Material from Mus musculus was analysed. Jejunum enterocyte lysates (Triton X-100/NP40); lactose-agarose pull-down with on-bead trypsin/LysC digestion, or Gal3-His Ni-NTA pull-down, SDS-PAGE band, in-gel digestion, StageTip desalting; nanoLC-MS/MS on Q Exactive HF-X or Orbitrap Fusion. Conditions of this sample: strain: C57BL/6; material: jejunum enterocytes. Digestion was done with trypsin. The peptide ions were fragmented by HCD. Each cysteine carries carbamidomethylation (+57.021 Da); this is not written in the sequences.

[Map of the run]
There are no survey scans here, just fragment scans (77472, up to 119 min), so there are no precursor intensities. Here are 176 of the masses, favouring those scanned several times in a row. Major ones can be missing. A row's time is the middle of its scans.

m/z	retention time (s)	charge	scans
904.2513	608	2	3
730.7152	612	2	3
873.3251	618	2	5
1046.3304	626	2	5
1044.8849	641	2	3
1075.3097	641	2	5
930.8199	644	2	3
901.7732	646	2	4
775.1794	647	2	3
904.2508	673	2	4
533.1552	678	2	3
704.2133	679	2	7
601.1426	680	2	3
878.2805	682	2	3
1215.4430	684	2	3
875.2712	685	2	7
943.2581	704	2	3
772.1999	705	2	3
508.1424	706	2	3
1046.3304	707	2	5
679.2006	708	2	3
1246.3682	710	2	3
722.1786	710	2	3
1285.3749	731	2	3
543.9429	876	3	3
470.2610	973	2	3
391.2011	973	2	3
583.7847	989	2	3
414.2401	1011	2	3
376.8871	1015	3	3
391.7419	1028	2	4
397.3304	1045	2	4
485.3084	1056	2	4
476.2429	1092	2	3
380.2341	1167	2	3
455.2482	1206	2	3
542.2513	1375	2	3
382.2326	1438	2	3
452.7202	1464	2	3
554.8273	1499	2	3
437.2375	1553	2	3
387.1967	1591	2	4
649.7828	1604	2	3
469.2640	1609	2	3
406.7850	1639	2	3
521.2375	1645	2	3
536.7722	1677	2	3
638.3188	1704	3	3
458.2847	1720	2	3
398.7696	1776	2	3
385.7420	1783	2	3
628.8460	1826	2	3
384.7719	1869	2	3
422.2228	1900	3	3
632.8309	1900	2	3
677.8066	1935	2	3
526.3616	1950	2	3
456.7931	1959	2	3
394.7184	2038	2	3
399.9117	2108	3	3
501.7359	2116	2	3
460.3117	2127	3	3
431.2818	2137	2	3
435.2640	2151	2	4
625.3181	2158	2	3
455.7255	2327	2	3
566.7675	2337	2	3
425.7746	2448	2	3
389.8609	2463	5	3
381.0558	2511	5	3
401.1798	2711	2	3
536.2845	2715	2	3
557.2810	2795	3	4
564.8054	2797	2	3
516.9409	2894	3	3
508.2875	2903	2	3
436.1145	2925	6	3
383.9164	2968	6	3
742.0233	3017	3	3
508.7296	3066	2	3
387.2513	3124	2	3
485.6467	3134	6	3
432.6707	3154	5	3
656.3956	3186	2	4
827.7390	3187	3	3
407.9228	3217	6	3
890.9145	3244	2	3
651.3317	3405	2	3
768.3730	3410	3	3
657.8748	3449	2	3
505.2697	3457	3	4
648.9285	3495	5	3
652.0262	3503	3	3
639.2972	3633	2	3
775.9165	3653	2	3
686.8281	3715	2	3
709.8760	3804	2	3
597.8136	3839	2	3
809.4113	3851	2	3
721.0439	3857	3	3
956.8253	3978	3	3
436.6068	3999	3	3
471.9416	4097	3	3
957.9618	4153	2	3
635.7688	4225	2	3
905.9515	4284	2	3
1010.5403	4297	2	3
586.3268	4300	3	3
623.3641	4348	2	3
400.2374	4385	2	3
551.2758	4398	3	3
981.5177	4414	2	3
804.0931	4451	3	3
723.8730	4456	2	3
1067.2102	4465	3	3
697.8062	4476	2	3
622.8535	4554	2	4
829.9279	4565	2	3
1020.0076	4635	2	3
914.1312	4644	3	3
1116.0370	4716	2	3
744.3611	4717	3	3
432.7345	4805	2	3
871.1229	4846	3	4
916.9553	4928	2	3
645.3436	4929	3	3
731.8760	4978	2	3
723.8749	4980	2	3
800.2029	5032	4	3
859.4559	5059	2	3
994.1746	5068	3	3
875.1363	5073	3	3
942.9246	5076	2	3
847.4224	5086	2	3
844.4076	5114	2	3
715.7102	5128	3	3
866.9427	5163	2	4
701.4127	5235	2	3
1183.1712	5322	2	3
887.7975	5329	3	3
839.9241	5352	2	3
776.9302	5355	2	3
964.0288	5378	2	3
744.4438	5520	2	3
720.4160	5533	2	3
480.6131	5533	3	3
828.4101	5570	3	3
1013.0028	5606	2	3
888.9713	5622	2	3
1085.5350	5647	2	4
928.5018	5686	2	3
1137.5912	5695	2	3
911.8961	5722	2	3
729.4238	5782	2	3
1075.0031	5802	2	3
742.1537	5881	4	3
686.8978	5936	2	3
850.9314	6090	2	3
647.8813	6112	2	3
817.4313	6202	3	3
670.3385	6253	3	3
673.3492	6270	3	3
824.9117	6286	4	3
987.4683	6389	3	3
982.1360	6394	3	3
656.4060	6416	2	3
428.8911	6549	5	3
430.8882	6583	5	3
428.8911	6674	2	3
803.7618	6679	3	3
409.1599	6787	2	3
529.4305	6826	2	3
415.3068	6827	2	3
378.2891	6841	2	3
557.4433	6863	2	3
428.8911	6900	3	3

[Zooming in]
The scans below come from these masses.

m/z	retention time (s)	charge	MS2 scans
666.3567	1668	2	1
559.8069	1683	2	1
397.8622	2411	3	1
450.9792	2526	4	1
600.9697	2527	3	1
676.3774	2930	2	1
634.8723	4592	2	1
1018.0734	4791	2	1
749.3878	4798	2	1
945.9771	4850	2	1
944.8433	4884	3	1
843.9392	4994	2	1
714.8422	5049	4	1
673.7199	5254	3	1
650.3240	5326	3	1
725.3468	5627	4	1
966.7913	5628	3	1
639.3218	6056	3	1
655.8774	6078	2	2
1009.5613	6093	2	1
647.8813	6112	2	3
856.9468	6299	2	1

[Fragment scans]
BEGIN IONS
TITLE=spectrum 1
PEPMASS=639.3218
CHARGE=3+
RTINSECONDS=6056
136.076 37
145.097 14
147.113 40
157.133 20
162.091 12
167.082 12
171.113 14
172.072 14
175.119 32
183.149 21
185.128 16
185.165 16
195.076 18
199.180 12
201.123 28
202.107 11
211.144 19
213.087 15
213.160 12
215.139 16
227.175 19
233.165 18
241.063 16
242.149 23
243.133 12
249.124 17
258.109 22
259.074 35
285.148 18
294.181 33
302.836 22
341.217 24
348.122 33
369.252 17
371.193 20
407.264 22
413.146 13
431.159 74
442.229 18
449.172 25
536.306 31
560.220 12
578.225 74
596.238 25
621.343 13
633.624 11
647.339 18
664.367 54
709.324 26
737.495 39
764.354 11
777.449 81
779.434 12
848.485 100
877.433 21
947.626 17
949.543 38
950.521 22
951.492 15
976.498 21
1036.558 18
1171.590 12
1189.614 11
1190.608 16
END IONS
Peptide: [Delta:H(2)C(2)]-M[Oxidation]SSTFIGNSTAIQELFK [fairly high, 90%]
What each peak is: 147.113 (y1), 157.133 (int. AI-CO), 171.113 (int. IG), 172.072 (int. GN), 185.128 (int. AI), 215.139 (int. EL-CO), 242.149 (int. IQ), 243.133 (int. EL), 249.124 (int. TF), 258.109 (int. QE), 294.181 (y2), 348.122 (b3), 371.193 (int. IQE), 407.264 (y3), 431.159 (b4-H2O), 442.229 (int. AIQE), 449.172 (b4), 536.306 (y4), 578.225 (b5-H2O), 596.238 (b5), 647.339 (y5-NH3), 664.367 (y5), 709.324 (b6), 777.449 (y6), 848.485 (y7), 949.543 (y8), 1036.558 (y9), 1189.614 (y11-H2O), 1190.608 (y11-NH3)

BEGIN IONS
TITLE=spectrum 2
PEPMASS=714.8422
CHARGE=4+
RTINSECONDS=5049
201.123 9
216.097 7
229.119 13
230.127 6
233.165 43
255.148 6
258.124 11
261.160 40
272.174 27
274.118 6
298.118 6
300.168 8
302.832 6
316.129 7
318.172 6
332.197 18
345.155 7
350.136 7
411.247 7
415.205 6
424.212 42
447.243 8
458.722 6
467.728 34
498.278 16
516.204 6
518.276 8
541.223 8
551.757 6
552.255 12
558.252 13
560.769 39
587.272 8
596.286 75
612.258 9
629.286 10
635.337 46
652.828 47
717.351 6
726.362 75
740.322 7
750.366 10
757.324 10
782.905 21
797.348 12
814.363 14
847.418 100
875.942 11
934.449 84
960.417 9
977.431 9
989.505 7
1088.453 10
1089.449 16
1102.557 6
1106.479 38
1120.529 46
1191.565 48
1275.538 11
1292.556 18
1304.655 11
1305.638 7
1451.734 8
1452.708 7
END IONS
Peptide: LDSQNAQGYEWIFIAWSPDHSHVR [high, 99%]
What each peak is: 201.123 (a2), 216.097 (int. SQ), 229.119 (b2), 230.127 (int. AW-CO), 233.165 (int. IF-CO), 258.124 (int. AW), 261.160 (int. IF), 274.118 (int. WS), 298.118 (int. EW-H2O), 316.129 (int. EW), 318.172 (y5 2+), 332.197 (int. FIA), 345.155 (int. AWS), 350.136 (int. GYE), 411.247 (y3), 415.205 (y7-H2O 2+), 424.212 (y7 2+), 458.722 (y8-H2O 2+), 467.728 (y8 2+), 498.278 (y4), 518.276 (int. FIAW), 541.223 (b5-NH3), 551.757 (y9-H2O 2+), 552.255 (y9-NH3 2+), 558.252 (b5), 560.769 (y9 2+), 596.286 (y10 2+), 612.258 (b6-NH3), 629.286 (b6), 635.337 (y5), 652.828 (y11 2+), 717.351 (y12-H2O 2+), 726.362 (y12 2+), 740.322 (b7-NH3), 750.366 (y6), 782.905 (y13 2+), 797.348 (b8-NH3), 814.363 (b8), 847.418 (y7), 875.942 (y14 2+), 934.449 (y8), 977.431 (b9), 1089.449 (b10-NH3), 1106.479 (b10), 1120.529 (y9), 1191.565 (y10), 1275.538 (b11-NH3), 1292.556 (b11), 1304.655 (y11)

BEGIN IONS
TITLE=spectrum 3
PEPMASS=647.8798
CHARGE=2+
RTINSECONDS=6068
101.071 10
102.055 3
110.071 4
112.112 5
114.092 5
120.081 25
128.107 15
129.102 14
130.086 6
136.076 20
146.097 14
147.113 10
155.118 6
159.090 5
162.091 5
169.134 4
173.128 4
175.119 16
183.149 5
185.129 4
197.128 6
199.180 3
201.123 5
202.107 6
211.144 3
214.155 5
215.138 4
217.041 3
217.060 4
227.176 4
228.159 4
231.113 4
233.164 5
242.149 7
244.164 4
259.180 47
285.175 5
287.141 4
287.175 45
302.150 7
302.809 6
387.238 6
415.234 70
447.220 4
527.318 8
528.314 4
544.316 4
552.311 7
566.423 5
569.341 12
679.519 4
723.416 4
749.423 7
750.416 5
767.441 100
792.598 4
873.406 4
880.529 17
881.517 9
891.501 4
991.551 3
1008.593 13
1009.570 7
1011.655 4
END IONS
Peptide: [Delta:H(2)C(2)]-LFQLPTPPLSR [fairly high, 85%]; something unlisted [very low, 15%]
What each peak is: 101.071 (Q immonium), 112.112 (a1), 120.081 (F immonium), 173.128 (int. LS-CO), 175.119 (y1), 183.149 (int. LP-CO), 201.123 (int. LS), 211.144 (int. LP), 214.155 (int. QL-CO), 242.149 (int. QL), 259.180 (a2), 285.175 (y5 2+), 287.175 (b2), 387.238 (a3), 415.234 (b3), 528.314 (b4), 552.311 (y5-NH3), 569.341 (y5), 749.423 (y7-H2O), 750.416 (y7-NH3), 767.441 (y7), 880.529 (y8), 991.551 (y9-NH3), 1008.593 (y9)

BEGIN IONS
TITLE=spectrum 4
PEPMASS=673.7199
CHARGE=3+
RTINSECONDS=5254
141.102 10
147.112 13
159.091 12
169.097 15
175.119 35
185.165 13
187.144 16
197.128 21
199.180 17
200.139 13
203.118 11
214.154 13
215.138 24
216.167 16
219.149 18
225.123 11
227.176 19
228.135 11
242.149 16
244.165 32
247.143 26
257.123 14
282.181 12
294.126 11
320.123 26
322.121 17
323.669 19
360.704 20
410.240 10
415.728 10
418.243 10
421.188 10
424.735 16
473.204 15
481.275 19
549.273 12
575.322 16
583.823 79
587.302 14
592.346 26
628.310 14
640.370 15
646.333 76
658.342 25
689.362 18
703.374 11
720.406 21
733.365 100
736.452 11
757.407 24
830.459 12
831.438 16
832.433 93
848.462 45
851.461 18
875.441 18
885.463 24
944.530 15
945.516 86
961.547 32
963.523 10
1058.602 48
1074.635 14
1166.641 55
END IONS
Peptide: QLGPPVQQIILVSPMGVSR [high, 99%]
What each peak is: 175.119 (y1), 197.128 (int. PV), 199.180 (int. II-CO), 200.139 (int. VQ-CO), 214.154 (a2), 225.123 (b2-NH3), 227.176 (int. II), 228.135 (int. VQ), 242.149 (b2), 257.123 (int. QQ), 323.669 (y6 2+), 418.243 (y4), 575.322 (b6-NH3), 592.346 (b6), 646.333 (y6), 703.374 (b7-NH3), 720.406 (b7), 733.365 (y7), 830.459 (b8-H2O), 831.438 (b8-NH3), 832.433 (y8), 848.462 (b8), 944.530 (b9-NH3), 945.516 (y9), 961.547 (b9), 1058.602 (y10), 1074.635 (b10)

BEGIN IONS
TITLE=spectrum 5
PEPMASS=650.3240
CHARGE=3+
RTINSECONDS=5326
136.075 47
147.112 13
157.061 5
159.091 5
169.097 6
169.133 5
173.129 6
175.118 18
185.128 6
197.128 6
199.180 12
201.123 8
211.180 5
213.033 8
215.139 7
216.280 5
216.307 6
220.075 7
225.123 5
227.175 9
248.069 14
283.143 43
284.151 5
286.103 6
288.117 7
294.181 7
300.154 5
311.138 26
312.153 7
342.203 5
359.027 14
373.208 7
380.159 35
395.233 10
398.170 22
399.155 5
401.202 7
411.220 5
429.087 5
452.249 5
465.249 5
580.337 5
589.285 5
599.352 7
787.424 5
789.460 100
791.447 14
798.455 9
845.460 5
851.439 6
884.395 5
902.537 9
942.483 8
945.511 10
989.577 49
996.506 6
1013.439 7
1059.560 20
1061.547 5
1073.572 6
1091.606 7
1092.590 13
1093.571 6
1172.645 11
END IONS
Peptide: SCETDALINFFAKSAFK [fairly high, 90%]
What each peak is: 147.112 (y1), 220.075 (a2), 248.069 (b2), 294.181 (y2), 452.249 (y4), 580.337 (y5), 798.455 (y7), 851.439 (y15 2+), 945.511 (y8), 1059.560 (y9), 1172.645 (y10)

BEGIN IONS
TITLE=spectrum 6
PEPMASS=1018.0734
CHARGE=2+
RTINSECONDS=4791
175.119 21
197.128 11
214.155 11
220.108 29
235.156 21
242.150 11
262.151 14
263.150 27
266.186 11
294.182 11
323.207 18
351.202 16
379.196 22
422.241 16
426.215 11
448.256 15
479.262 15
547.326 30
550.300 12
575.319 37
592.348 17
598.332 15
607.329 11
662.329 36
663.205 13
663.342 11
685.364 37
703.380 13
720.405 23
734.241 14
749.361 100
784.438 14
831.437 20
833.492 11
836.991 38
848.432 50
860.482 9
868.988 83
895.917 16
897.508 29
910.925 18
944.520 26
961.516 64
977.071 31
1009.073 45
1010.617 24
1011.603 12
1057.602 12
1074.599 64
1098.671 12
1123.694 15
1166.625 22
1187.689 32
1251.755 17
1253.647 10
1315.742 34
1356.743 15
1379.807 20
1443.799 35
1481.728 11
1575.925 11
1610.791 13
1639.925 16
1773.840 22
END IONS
Relative to scan 4, this peptide measures about 15.99 Da heavier. Recurring here: scan 4's b2, b6, b7 and y1. Shifted by that mass: that scan's y6 to 662.329, y7 to 749.361, y8 to 848.432, y9 to 961.516, y10 to 1074.599.
Peptide: QLGPPVQQIILVSPM[Oxidation]GVSR [high, 99%]
What each peak is: 175.119 (y1), 197.128 (int. PV), 214.155 (a2), 242.150 (b2), 262.151 (y2), 294.182 (int. PPV), 351.202 (int. GPPV), 379.196 (b4-NH3), 422.241 (int. PPVQ), 550.300 (int. PPVQQ), 575.319 (b6-NH3), 592.348 (b6), 598.332 (y6-CH4SO), 662.329 (y6), 685.364 (y7-CH4SO), 703.380 (b7-NH3), 720.405 (b7), 749.361 (y7), 831.437 (b8-NH3), 836.991 (y16-CH4SO 2+), 848.432 (y8), 860.482 (y16-NH3 2+), 868.988 (y16 2+), 897.508 (y17 2+), 944.520 (b9-NH3), 961.516 (y9), 1009.073 (p-H2O 2+), 1057.602 (b10-NH3), 1074.599 (y10), 1187.689 (y11), 1315.742 (y12), 1379.807 (y13-CH4SO), 1443.799 (y13), 1575.925 (y15-CH4SO), 1639.925 (y15)

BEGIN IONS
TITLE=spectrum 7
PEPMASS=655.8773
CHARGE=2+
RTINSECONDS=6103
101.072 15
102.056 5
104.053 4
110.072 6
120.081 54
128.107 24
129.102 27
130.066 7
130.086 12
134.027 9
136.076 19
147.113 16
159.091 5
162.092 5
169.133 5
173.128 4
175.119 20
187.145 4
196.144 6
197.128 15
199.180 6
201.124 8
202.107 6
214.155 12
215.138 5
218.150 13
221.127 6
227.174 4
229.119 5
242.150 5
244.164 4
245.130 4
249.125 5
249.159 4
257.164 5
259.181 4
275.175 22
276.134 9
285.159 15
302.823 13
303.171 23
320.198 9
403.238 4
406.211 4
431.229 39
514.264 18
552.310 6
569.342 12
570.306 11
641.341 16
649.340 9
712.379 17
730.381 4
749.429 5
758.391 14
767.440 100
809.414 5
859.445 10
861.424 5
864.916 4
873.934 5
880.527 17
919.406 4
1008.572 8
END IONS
Against scan 3, the neutral mass is about 15.99 Da heavier. Recurring here: scan 3's y1, y5, y7 and y8. Shifted by that mass: scan 3's b2 to 303.171, b3 to 431.229.
Peptide: [Acetyl]-LFQLPTPPLSR [fairly high, 85%]; something unlisted [very low, 15%]
What each peak is: 101.072 (Q immonium), 120.081 (F immonium), 128.107 (a1), 173.128 (int. LS-CO), 175.119 (y1), 201.124 (int. LS), 214.155 (int. QL-CO), 242.150 (int. QL), 275.175 (a2), 276.134 (int. FQ), 285.159 (b2-H2O), 303.171 (b2), 403.238 (a3), 431.229 (b3), 552.310 (y5-NH3), 569.342 (y5), 749.429 (y7-H2O), 767.440 (y7), 880.527 (y8)

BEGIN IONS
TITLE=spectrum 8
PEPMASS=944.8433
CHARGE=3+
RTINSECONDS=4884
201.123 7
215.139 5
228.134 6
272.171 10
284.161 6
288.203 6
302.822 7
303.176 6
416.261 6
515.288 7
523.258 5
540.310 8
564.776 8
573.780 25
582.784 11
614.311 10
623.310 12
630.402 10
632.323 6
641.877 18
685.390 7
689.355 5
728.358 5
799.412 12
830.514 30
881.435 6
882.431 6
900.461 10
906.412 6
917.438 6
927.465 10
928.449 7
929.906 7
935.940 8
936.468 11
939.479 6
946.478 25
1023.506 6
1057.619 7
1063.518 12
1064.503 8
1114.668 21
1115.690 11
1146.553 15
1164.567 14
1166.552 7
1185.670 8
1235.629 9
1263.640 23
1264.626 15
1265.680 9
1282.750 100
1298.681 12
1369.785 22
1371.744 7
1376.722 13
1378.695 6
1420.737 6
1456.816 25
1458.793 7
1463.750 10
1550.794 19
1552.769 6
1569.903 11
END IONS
Peptide: VRDAQGTATYTVLSSPAGNLSLTLLQR [high, 99%]
What each peak is: 201.123 (int. TV), 215.139 (int. LT), 228.134 (int. NL), 303.176 (y2), 416.261 (y3), 523.258 (b10-H2O 2+), 573.780 (b11-H2O 2+), 582.784 (b11 2+), 623.310 (b12-H2O 2+), 630.402 (y5), 632.323 (b12 2+), 641.877 (y12 2+), 685.390 (y13 2+), 728.358 (b7), 799.412 (b8), 830.514 (y7), 882.431 (b9-H2O), 900.461 (b9), 936.468 (b19-H2O 2+), 1057.619 (y9), 1063.518 (b10), 1114.668 (y10), 1146.553 (b11-H2O), 1164.567 (b11), 1263.640 (b12), 1265.680 (b25 2+), 1282.750 (y12), 1369.785 (y13), 1376.722 (b13), 1456.816 (y14), 1463.750 (b14), 1550.794 (b15), 1569.903 (y15)

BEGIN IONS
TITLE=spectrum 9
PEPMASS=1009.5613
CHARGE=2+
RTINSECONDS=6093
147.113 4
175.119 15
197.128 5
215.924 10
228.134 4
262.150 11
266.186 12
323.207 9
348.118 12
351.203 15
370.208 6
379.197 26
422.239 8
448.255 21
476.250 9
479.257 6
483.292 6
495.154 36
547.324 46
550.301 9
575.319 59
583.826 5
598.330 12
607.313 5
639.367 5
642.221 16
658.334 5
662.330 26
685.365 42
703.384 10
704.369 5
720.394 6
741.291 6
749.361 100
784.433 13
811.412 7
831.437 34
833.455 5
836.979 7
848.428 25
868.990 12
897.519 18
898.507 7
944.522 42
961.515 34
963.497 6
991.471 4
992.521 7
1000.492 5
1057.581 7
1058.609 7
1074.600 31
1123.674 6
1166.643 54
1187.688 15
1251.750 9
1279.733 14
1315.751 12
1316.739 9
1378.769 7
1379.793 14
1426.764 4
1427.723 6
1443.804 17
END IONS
Relative to scan 6, this peptide measures about 17.02 Da lighter. Shared peaks include that scan's y7, y8, y9, y10, y11, y12, y13 and y16 2+. Shifted by that mass: that scan's b6 to 575.319, b7 to 703.384.
Peptide: [Gln->pyro-Glu]-QLGPPVQQIILVSPM[Oxidation]GVSR [high, 99%]
What each peak is: 175.119 (y1), 197.128 (a2), 228.134 (int. VQ), 262.150 (y2), 351.203 (a4), 370.208 (int. QQI), 379.197 (b4), 422.239 (int. PPVQ), 448.255 (a5), 476.250 (b5), 483.292 (int. QQII), 547.324 (a6), 550.301 (int. PPVQQ), 575.319 (b6), 598.330 (y6-CH4SO), 662.330 (y6), 685.365 (b7-H2O), 703.384 (b7), 749.361 (y7), 784.433 (y8-CH4SO), 831.437 (b8), 848.428 (y8), 868.990 (y16 2+), 897.519 (y9-CH4SO), 944.522 (b9), 961.515 (y9), 1057.581 (y10-NH3), 1074.600 (y10), 1187.688 (y11), 1251.750 (b12-H2O), 1315.751 (y12), 1426.764 (y13-NH3), 1443.804 (y13)

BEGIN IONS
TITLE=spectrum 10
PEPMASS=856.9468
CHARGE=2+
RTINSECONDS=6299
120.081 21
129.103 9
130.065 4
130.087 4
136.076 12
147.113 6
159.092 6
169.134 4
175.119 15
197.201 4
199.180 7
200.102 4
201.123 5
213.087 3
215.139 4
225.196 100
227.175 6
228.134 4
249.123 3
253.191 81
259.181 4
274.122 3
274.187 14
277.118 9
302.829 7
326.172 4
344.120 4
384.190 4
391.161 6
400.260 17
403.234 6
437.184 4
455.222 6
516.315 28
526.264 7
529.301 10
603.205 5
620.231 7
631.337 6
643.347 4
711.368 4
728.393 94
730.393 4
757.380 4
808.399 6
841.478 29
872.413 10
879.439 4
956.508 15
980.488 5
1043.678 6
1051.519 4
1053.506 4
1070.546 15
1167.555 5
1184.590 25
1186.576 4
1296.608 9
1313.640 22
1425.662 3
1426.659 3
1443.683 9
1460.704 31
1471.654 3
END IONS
Peptide: [Delta:H(2)C(2)]-LLFENNDIPDLEVR [fairly high, 85%]; something unlisted [very low, 15%]
What each peak is: 120.081 (F immonium), 175.119 (y1), 213.087 (int. PD), 225.196 (a2), 249.123 (int. FE-CO), 253.191 (b2), 274.187 (y2), 277.118 (int. FE), 326.172 (int. DIP), 344.120 (int. NND), 391.161 (int. FEN), 400.260 (b3), 403.234 (y3), 516.315 (y4), 529.301 (b4), 631.337 (y5), 643.347 (b5), 711.368 (y6-NH3), 728.393 (y6), 757.380 (b6), 841.478 (y7), 872.413 (b7), 956.508 (y8), 1053.506 (y9-NH3), 1070.546 (y9), 1167.555 (y10-NH3), 1184.590 (y10), 1296.608 (y11-NH3), 1313.640 (y11), 1443.683 (y12-NH3), 1460.704 (y12)

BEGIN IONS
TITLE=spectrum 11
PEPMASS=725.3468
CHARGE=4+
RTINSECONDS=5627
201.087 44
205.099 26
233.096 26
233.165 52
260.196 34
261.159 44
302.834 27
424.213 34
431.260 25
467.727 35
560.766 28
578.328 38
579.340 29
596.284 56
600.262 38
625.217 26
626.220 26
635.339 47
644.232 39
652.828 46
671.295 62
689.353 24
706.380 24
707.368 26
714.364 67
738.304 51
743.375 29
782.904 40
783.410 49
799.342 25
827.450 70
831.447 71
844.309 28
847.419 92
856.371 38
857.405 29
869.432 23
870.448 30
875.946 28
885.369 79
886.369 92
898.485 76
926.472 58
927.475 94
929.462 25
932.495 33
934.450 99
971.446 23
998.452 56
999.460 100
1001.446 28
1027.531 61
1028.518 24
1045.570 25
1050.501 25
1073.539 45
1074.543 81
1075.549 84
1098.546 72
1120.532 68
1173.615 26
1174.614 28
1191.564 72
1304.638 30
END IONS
Relative to scan 2, this peptide measures about 42.02 Da heavier. Shared peaks include scan 2's y9, y9 2+, y10, y10 2+, y11, y11 2+, y13 2+ and y14 2+. Shifted by that mass: that scan's b5 to 600.262, b6 to 671.295, b8 to 856.371.
Peptide: [Acetyl]-LDSQNAQGYEWIFIAWSPDHSHVR [fairly high, 85%]; something unlisted [very low, 15%]
What each peak is: 424.213 (y7 2+), 467.727 (y8 2+), 560.766 (y9 2+), 596.284 (y10 2+), 600.262 (b5), 635.339 (y5), 652.828 (y11 2+), 671.295 (b6), 743.375 (y18 3+), 782.904 (y13 2+), 783.410 (y13 2+ isotope), 799.342 (b7), 847.419 (y7), 856.371 (b8), 875.946 (y14 2+), 934.450 (y8), 1001.446 (b9-H2O), 1050.501 (y17 2+), 1120.532 (y9), 1191.564 (y10), 1304.638 (y11)

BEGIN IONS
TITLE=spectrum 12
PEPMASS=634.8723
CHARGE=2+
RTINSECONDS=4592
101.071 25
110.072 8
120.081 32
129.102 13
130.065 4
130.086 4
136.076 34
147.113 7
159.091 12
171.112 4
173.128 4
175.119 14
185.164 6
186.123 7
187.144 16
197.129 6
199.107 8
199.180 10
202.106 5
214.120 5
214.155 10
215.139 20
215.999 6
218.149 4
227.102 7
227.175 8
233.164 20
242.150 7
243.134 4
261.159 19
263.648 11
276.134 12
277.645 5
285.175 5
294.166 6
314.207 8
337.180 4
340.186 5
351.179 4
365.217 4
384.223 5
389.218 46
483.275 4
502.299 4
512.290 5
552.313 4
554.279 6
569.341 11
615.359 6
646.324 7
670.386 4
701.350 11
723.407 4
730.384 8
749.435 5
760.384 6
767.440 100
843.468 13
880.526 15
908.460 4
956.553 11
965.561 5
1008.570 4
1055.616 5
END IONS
Relative to scan 3, the neutral mass is about 26.02 Da lighter. Recurring here: scan 3's y1, y5, y5 2+, y7 and y8. Moved by the same mass: that scan's b2 to 261.159, b3 to 389.218, b4 to 502.299.
Peptide: LFQLPTPPLSR [high, 99%]
What each peak is: 101.071 (Q immonium), 120.081 (F immonium), 171.112 (int. PT-CO), 175.119 (y1), 199.107 (int. PT), 214.155 (int. QL-CO), 233.164 (a2), 242.150 (int. QL), 261.159 (b2), 276.134 (int. FQ), 285.175 (y5 2+), 384.223 (y7 2+), 389.218 (b3), 502.299 (b4), 552.313 (y5-NH3), 569.341 (y5), 670.386 (y6), 749.435 (y7-H2O), 767.440 (y7), 880.526 (y8), 1008.570 (y9)

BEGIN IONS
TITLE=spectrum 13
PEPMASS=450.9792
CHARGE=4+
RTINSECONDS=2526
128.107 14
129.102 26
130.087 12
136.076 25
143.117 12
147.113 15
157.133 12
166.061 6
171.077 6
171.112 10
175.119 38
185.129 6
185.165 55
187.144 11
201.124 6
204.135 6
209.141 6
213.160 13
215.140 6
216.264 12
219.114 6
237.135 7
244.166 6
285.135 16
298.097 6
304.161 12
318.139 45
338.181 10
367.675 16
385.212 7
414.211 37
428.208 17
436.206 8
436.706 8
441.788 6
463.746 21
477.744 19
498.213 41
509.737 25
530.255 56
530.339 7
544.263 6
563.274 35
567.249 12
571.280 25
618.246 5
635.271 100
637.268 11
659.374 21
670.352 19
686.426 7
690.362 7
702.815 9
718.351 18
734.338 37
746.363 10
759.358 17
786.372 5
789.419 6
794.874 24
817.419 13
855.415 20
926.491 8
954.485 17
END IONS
Peptide: IVALDRDFHVHCYR [high, 99%]
What each peak is: 136.076 (Y immonium), 143.117 (int. VA-CO), 157.133 (int. AL-CO), 171.112 (int. VA), 175.119 (y1), 185.129 (int. AL), 185.165 (a2), 209.141 (int. HV-CO), 213.160 (b2), 237.135 (int. HV), 285.135 (int. FH), 298.097 (int. HC), 318.139 (y4 2+), 338.181 (y2), 367.675 (y5 2+), 436.206 (y6 2+), 436.706 (y6 2+ isotope), 498.213 (y3), 509.737 (y7 2+), 530.255 (y12 3+), 563.274 (y13 3+), 567.249 (y8 2+), 618.246 (y4-NH3), 635.271 (y4), 702.815 (y10 2+), 734.338 (y5), 759.358 (y11 2+), 794.874 (y12 2+)

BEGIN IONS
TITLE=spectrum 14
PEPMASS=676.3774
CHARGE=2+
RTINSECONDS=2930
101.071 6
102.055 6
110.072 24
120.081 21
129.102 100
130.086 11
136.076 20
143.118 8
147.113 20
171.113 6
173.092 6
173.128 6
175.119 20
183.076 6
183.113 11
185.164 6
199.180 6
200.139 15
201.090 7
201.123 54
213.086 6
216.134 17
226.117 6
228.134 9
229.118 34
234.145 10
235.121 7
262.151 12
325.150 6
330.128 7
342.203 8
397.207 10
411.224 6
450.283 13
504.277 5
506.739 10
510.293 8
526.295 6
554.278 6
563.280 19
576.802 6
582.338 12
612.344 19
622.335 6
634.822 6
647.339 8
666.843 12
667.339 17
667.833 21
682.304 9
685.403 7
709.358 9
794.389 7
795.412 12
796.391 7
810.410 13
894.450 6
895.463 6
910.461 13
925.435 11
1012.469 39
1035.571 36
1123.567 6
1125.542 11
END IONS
Peptide: TSKPDLSIIYSK [high, 99%]
What each peak is: 129.102 (y1-H2O), 130.086 (y1-NH3), 136.076 (Y immonium), 147.113 (y1), 216.134 (y2-H2O), 234.145 (y2), 397.207 (y3), 510.293 (y4), 582.338 (y10 2+), 1035.571 (y9)

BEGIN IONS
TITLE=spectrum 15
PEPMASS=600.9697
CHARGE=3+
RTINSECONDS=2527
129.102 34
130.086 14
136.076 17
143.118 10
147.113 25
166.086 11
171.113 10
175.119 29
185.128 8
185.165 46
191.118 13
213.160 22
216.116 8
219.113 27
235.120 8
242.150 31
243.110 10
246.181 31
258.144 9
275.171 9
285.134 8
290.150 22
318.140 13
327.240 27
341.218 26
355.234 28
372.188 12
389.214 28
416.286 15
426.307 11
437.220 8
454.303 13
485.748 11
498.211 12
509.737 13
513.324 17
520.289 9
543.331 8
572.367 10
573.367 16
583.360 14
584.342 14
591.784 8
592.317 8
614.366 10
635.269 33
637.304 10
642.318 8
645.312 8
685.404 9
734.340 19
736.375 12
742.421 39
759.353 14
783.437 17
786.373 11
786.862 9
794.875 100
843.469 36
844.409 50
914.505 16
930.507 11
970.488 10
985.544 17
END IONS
Same neutral mass as scan 13, in a different charge state and at about the same time. Shared peaks include that scan's y1, y3, y4, y4 2+, y5, y7 2+, y11 2+ and y12 2+.
Peptide: IVALDRDFHVHCYR [high, 99%]
What each peak is: 136.076 (Y immonium), 175.119 (y1), 185.165 (a2), 213.160 (b2), 318.140 (y4 2+), 498.211 (y3), 509.737 (y7 2+), 635.269 (y4), 734.340 (y5), 759.353 (y11 2+), 783.437 (b7), 794.875 (y12 2+), 844.409 (y13 2+), 930.507 (b8)

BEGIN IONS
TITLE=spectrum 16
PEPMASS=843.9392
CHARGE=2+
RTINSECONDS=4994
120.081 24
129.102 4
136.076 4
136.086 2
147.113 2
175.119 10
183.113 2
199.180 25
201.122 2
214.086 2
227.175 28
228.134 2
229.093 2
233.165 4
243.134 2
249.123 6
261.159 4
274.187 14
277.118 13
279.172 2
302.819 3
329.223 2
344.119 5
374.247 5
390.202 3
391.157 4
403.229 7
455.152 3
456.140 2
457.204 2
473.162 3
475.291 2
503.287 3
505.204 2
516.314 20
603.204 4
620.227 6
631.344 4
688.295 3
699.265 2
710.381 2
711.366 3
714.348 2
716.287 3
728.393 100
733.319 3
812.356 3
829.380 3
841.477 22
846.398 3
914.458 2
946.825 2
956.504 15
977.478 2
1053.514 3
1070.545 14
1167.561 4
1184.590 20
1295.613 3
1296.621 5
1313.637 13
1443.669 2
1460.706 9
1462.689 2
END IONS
Against scan 10, the neutral mass is about 26.02 Da lighter. Recurring here: scan 10's y5, y6, y7, y8, y9, y10, y11 and y12. Moved by the same mass: that scan's b2 to 227.175, b3 to 374.247, b4 to 503.287, b7 to 846.398.
Peptide: LLFENNDIPDLEVR [high, 99%]
What each peak is: 120.081 (F immonium), 175.119 (y1), 199.180 (a2), 227.175 (b2), 229.093 (int. NN), 233.165 (int. LF-CO), 243.134 (int. LE), 249.123 (int. FE-CO), 261.159 (int. LF), 274.187 (y2), 277.118 (int. FE), 344.119 (int. NND), 374.247 (b3), 390.202 (int. LFE), 403.229 (y3), 457.204 (int. NNDI), 473.162 (int. ENND), 475.291 (a4), 503.287 (b4), 505.204 (int. FENN), 516.314 (y4), 631.344 (y5), 710.381 (y6-H2O), 711.366 (y6-NH3), 714.348 (b6-NH3), 728.393 (y6), 841.477 (y7), 846.398 (b7), 956.504 (y8), 1053.514 (y9-NH3), 1070.545 (y9), 1167.561 (y10-NH3), 1184.590 (y10), 1295.613 (y11-H2O), 1296.621 (y11-H2O isotope), 1313.637 (y11), 1443.669 (y12-NH3), 1460.706 (y12)

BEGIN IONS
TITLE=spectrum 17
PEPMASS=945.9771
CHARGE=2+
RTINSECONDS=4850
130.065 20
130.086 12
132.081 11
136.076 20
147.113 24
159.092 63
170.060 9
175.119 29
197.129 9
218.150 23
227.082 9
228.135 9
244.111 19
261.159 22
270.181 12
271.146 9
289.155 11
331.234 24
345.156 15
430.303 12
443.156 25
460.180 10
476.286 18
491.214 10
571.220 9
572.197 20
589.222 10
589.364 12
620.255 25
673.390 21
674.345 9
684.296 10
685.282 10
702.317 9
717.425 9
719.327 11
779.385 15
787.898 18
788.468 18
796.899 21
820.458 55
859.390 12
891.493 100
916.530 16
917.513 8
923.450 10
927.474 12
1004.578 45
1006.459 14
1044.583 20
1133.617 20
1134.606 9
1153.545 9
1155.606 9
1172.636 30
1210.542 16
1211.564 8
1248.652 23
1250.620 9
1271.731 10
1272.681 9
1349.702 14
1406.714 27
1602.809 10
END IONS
Peptide: [Acetyl]-VFSDEVQQQAQLSTIR [fairly high, 85%]; something unlisted [very low, 15%]
What each peak is: 175.119 (y1), 261.159 (a2), 271.146 (b2-H2O), 289.155 (b2), 476.286 (y4), 491.214 (b4), 589.364 (y5), 620.255 (b5), 717.425 (y6), 719.327 (b6), 788.468 (y7), 916.530 (y8), 1044.583 (y9), 1155.606 (y10-NH3), 1172.636 (y10), 1602.809 (y14)

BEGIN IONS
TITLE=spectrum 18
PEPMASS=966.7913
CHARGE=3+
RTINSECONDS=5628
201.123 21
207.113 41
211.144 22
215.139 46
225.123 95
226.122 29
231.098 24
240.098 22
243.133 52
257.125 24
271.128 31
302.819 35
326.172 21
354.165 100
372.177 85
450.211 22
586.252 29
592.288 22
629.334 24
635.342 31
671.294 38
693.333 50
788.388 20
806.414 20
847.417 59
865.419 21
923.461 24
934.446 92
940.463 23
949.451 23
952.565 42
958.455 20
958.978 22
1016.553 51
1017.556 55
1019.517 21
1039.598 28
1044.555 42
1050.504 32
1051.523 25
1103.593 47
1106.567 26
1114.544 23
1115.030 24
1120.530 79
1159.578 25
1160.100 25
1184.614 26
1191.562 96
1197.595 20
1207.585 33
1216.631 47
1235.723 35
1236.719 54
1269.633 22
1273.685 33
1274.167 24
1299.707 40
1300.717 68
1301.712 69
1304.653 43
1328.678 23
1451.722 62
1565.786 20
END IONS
Peptide: [Acetyl]-LDSQNAQGYEWIFIAWSPDHSHVR [very low, 35%]; something unlisted [medium, 65%]
What each peak is: 243.133 (a2), 257.125 (int. AQG), 271.128 (b2), 635.342 (y5), 671.294 (b6), 847.417 (y7), 934.446 (y8), 940.463 (y15 2+), 1050.504 (y17 2+), 1114.544 (y18 2+), 1120.530 (y9), 1191.562 (y10), 1304.653 (y11), 1451.722 (y12)

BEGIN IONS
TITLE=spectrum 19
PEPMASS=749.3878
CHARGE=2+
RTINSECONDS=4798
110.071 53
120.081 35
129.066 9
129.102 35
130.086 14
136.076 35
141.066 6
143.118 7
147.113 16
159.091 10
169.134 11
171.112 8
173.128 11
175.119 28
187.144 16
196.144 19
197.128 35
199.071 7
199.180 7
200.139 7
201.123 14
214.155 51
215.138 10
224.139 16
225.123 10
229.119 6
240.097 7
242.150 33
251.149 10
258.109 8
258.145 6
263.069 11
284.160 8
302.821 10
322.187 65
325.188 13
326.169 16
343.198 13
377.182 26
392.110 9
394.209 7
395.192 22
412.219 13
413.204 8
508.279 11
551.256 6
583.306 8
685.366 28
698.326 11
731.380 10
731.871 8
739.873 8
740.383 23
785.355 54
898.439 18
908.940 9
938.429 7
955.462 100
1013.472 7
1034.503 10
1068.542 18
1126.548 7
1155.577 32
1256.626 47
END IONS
Peptide: QLTSLGISFNDFR [high, 99%]
What each peak is: 120.081 (F immonium), 143.118 (int. LG-CO), 171.112 (int. LG), 173.128 (int. SL-CO), 175.119 (y1), 187.144 (int. LT-CO), 197.128 (int. LT-H2O), 201.123 (int. SL), 214.155 (a2), 215.138 (int. LT), 224.139 (b2-H2O), 225.123 (b2-NH3), 242.150 (b2), 258.145 (int. SLG), 322.187 (y2), 325.188 (b3-H2O), 326.169 (b3-NH3), 343.198 (b3), 412.219 (b4-H2O), 413.204 (b4-NH3), 551.256 (y4), 583.306 (b6-NH3), 698.326 (y5), 740.383 (p-H2O 2+), 785.355 (y6), 898.439 (y7), 938.429 (y8-NH3), 955.462 (y8), 1068.542 (y9), 1155.577 (y10), 1256.626 (y11)

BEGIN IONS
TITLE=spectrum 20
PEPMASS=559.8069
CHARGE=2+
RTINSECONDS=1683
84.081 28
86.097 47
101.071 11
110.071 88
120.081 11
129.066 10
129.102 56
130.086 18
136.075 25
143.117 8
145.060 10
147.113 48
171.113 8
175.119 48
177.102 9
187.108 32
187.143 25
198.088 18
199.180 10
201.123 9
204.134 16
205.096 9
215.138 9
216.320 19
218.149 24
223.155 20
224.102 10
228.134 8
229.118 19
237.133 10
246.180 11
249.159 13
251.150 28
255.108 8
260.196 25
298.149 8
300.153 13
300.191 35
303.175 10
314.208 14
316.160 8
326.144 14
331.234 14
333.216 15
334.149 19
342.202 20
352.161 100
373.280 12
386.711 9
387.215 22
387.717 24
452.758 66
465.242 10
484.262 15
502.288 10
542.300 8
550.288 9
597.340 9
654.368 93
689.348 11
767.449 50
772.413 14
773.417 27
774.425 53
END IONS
Peptide: DVHLGIAHTR [high, 99%]
What each peak is: 86.097 (L/I immonium), 110.071 (H immonium), 143.117 (int. LG-CO), 171.113 (int. LG), 175.119 (y1), 187.108 (a2), 223.155 (int. HL-CO), 237.133 (int. VH), 251.150 (int. HL), 334.149 (b3-H2O), 352.161 (b3), 452.758 (y8 2+), 465.242 (b4), 484.262 (y4), 502.288 (y9 2+), 597.340 (y5), 654.368 (y6), 767.449 (y7)

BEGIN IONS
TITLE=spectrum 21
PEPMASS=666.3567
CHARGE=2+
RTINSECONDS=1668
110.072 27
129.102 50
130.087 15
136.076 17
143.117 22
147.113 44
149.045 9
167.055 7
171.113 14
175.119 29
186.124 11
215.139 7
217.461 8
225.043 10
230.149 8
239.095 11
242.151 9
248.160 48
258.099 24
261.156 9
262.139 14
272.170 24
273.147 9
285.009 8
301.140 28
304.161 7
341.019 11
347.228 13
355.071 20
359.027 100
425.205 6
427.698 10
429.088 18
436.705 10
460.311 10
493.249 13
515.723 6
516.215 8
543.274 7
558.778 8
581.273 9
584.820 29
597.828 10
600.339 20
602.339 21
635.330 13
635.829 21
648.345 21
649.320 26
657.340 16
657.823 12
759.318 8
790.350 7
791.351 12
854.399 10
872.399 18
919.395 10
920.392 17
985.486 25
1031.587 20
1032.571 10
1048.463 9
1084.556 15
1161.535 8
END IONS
Peptide: [Delta:H(2)C(2)]-HHGQEGSILVTK [medium, 75%]; something unlisted [very low, 25%]
What each peak is: 110.072 (H immonium), 129.102 (y1-H2O), 130.087 (y1-NH3), 147.113 (y1), 230.149 (y2-H2O), 248.160 (y2), 273.147 (a2), 301.140 (b2), 347.228 (y3), 427.698 (b8-H2O 2+), 436.705 (b8 2+), 460.311 (y4), 493.249 (b9 2+), 584.820 (y11 2+), 759.318 (b7), 854.399 (b8-H2O), 872.399 (b8), 985.486 (b9), 1084.556 (b10)

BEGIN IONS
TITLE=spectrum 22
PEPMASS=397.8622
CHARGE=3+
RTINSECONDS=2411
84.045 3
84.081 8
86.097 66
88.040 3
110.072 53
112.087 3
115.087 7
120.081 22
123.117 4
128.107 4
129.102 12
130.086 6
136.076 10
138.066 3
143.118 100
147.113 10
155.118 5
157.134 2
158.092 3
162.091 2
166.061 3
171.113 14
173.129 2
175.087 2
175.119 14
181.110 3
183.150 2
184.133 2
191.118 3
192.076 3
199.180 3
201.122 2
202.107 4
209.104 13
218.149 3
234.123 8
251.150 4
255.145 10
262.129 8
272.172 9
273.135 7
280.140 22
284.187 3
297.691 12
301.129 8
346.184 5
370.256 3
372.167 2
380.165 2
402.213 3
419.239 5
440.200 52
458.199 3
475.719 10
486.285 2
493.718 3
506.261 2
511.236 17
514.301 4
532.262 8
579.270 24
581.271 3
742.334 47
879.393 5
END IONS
Peptide: GLAAHYCFPR [high, 99%]
What each peak is: 86.097 (L/I immonium), 110.072 (H immonium), 112.087 (R-NH3 immonium), 120.081 (F immonium), 136.076 (Y immonium), 143.118 (a2), 158.092 (y1-NH3), 171.113 (b2), 175.119 (y1), 181.110 (int. AH-CO), 209.104 (int. AH), 255.145 (y2-NH3), 272.172 (y2), 273.135 (int. HY-CO), 280.140 (int. AAH), 301.129 (int. HY), 372.167 (int. AHY), 402.213 (y3-NH3), 419.239 (y3), 440.200 (y6 2+), 475.719 (y7 2+), 511.236 (y8 2+), 579.270 (y4), 742.334 (y5), 879.393 (y6)

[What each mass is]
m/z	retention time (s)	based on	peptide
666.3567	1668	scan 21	[Delta:H(2)C(2)]-HHGQEGSILVTK (uncertain)
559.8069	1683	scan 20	DVHLGIAHTR
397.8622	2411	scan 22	GLAAHYCFPR
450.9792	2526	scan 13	IVALDRDFHVHCYR
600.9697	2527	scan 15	IVALDRDFHVHCYR
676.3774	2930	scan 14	TSKPDLSIIYSK
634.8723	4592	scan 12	LFQLPTPPLSR
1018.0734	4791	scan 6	QLGPPVQQIILVSPM[Oxidation]GVSR
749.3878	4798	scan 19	QLTSLGISFNDFR
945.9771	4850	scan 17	[Acetyl]-VFSDEVQQQAQLSTIR
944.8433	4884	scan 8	VRDAQGTATYTVLSSPAGNLSLTLLQR
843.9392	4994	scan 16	LLFENNDIPDLEVR
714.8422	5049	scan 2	LDSQNAQGYEWIFIAWSPDHSHVR
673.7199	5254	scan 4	QLGPPVQQIILVSPMGVSR
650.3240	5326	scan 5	SCETDALINFFAKSAFK
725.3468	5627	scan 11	[Acetyl]-LDSQNAQGYEWIFIAWSPDHSHVR
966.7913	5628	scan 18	[Acetyl]-LDSQNAQGYEWIFIAWSPDHSHVR (only a guess)
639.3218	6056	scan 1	[Delta:H(2)C(2)]-M[Oxidation]SSTFIGNSTAIQELFK
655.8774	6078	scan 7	[Acetyl]-LFQLPTPPLSR
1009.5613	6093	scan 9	[Gln->pyro-Glu]-QLGPPVQQIILVSPM[Oxidation]GVSR
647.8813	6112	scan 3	[Delta:H(2)C(2)]-LFQLPTPPLSR
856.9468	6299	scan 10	[Delta:H(2)C(2)]-LLFENNDIPDLEVR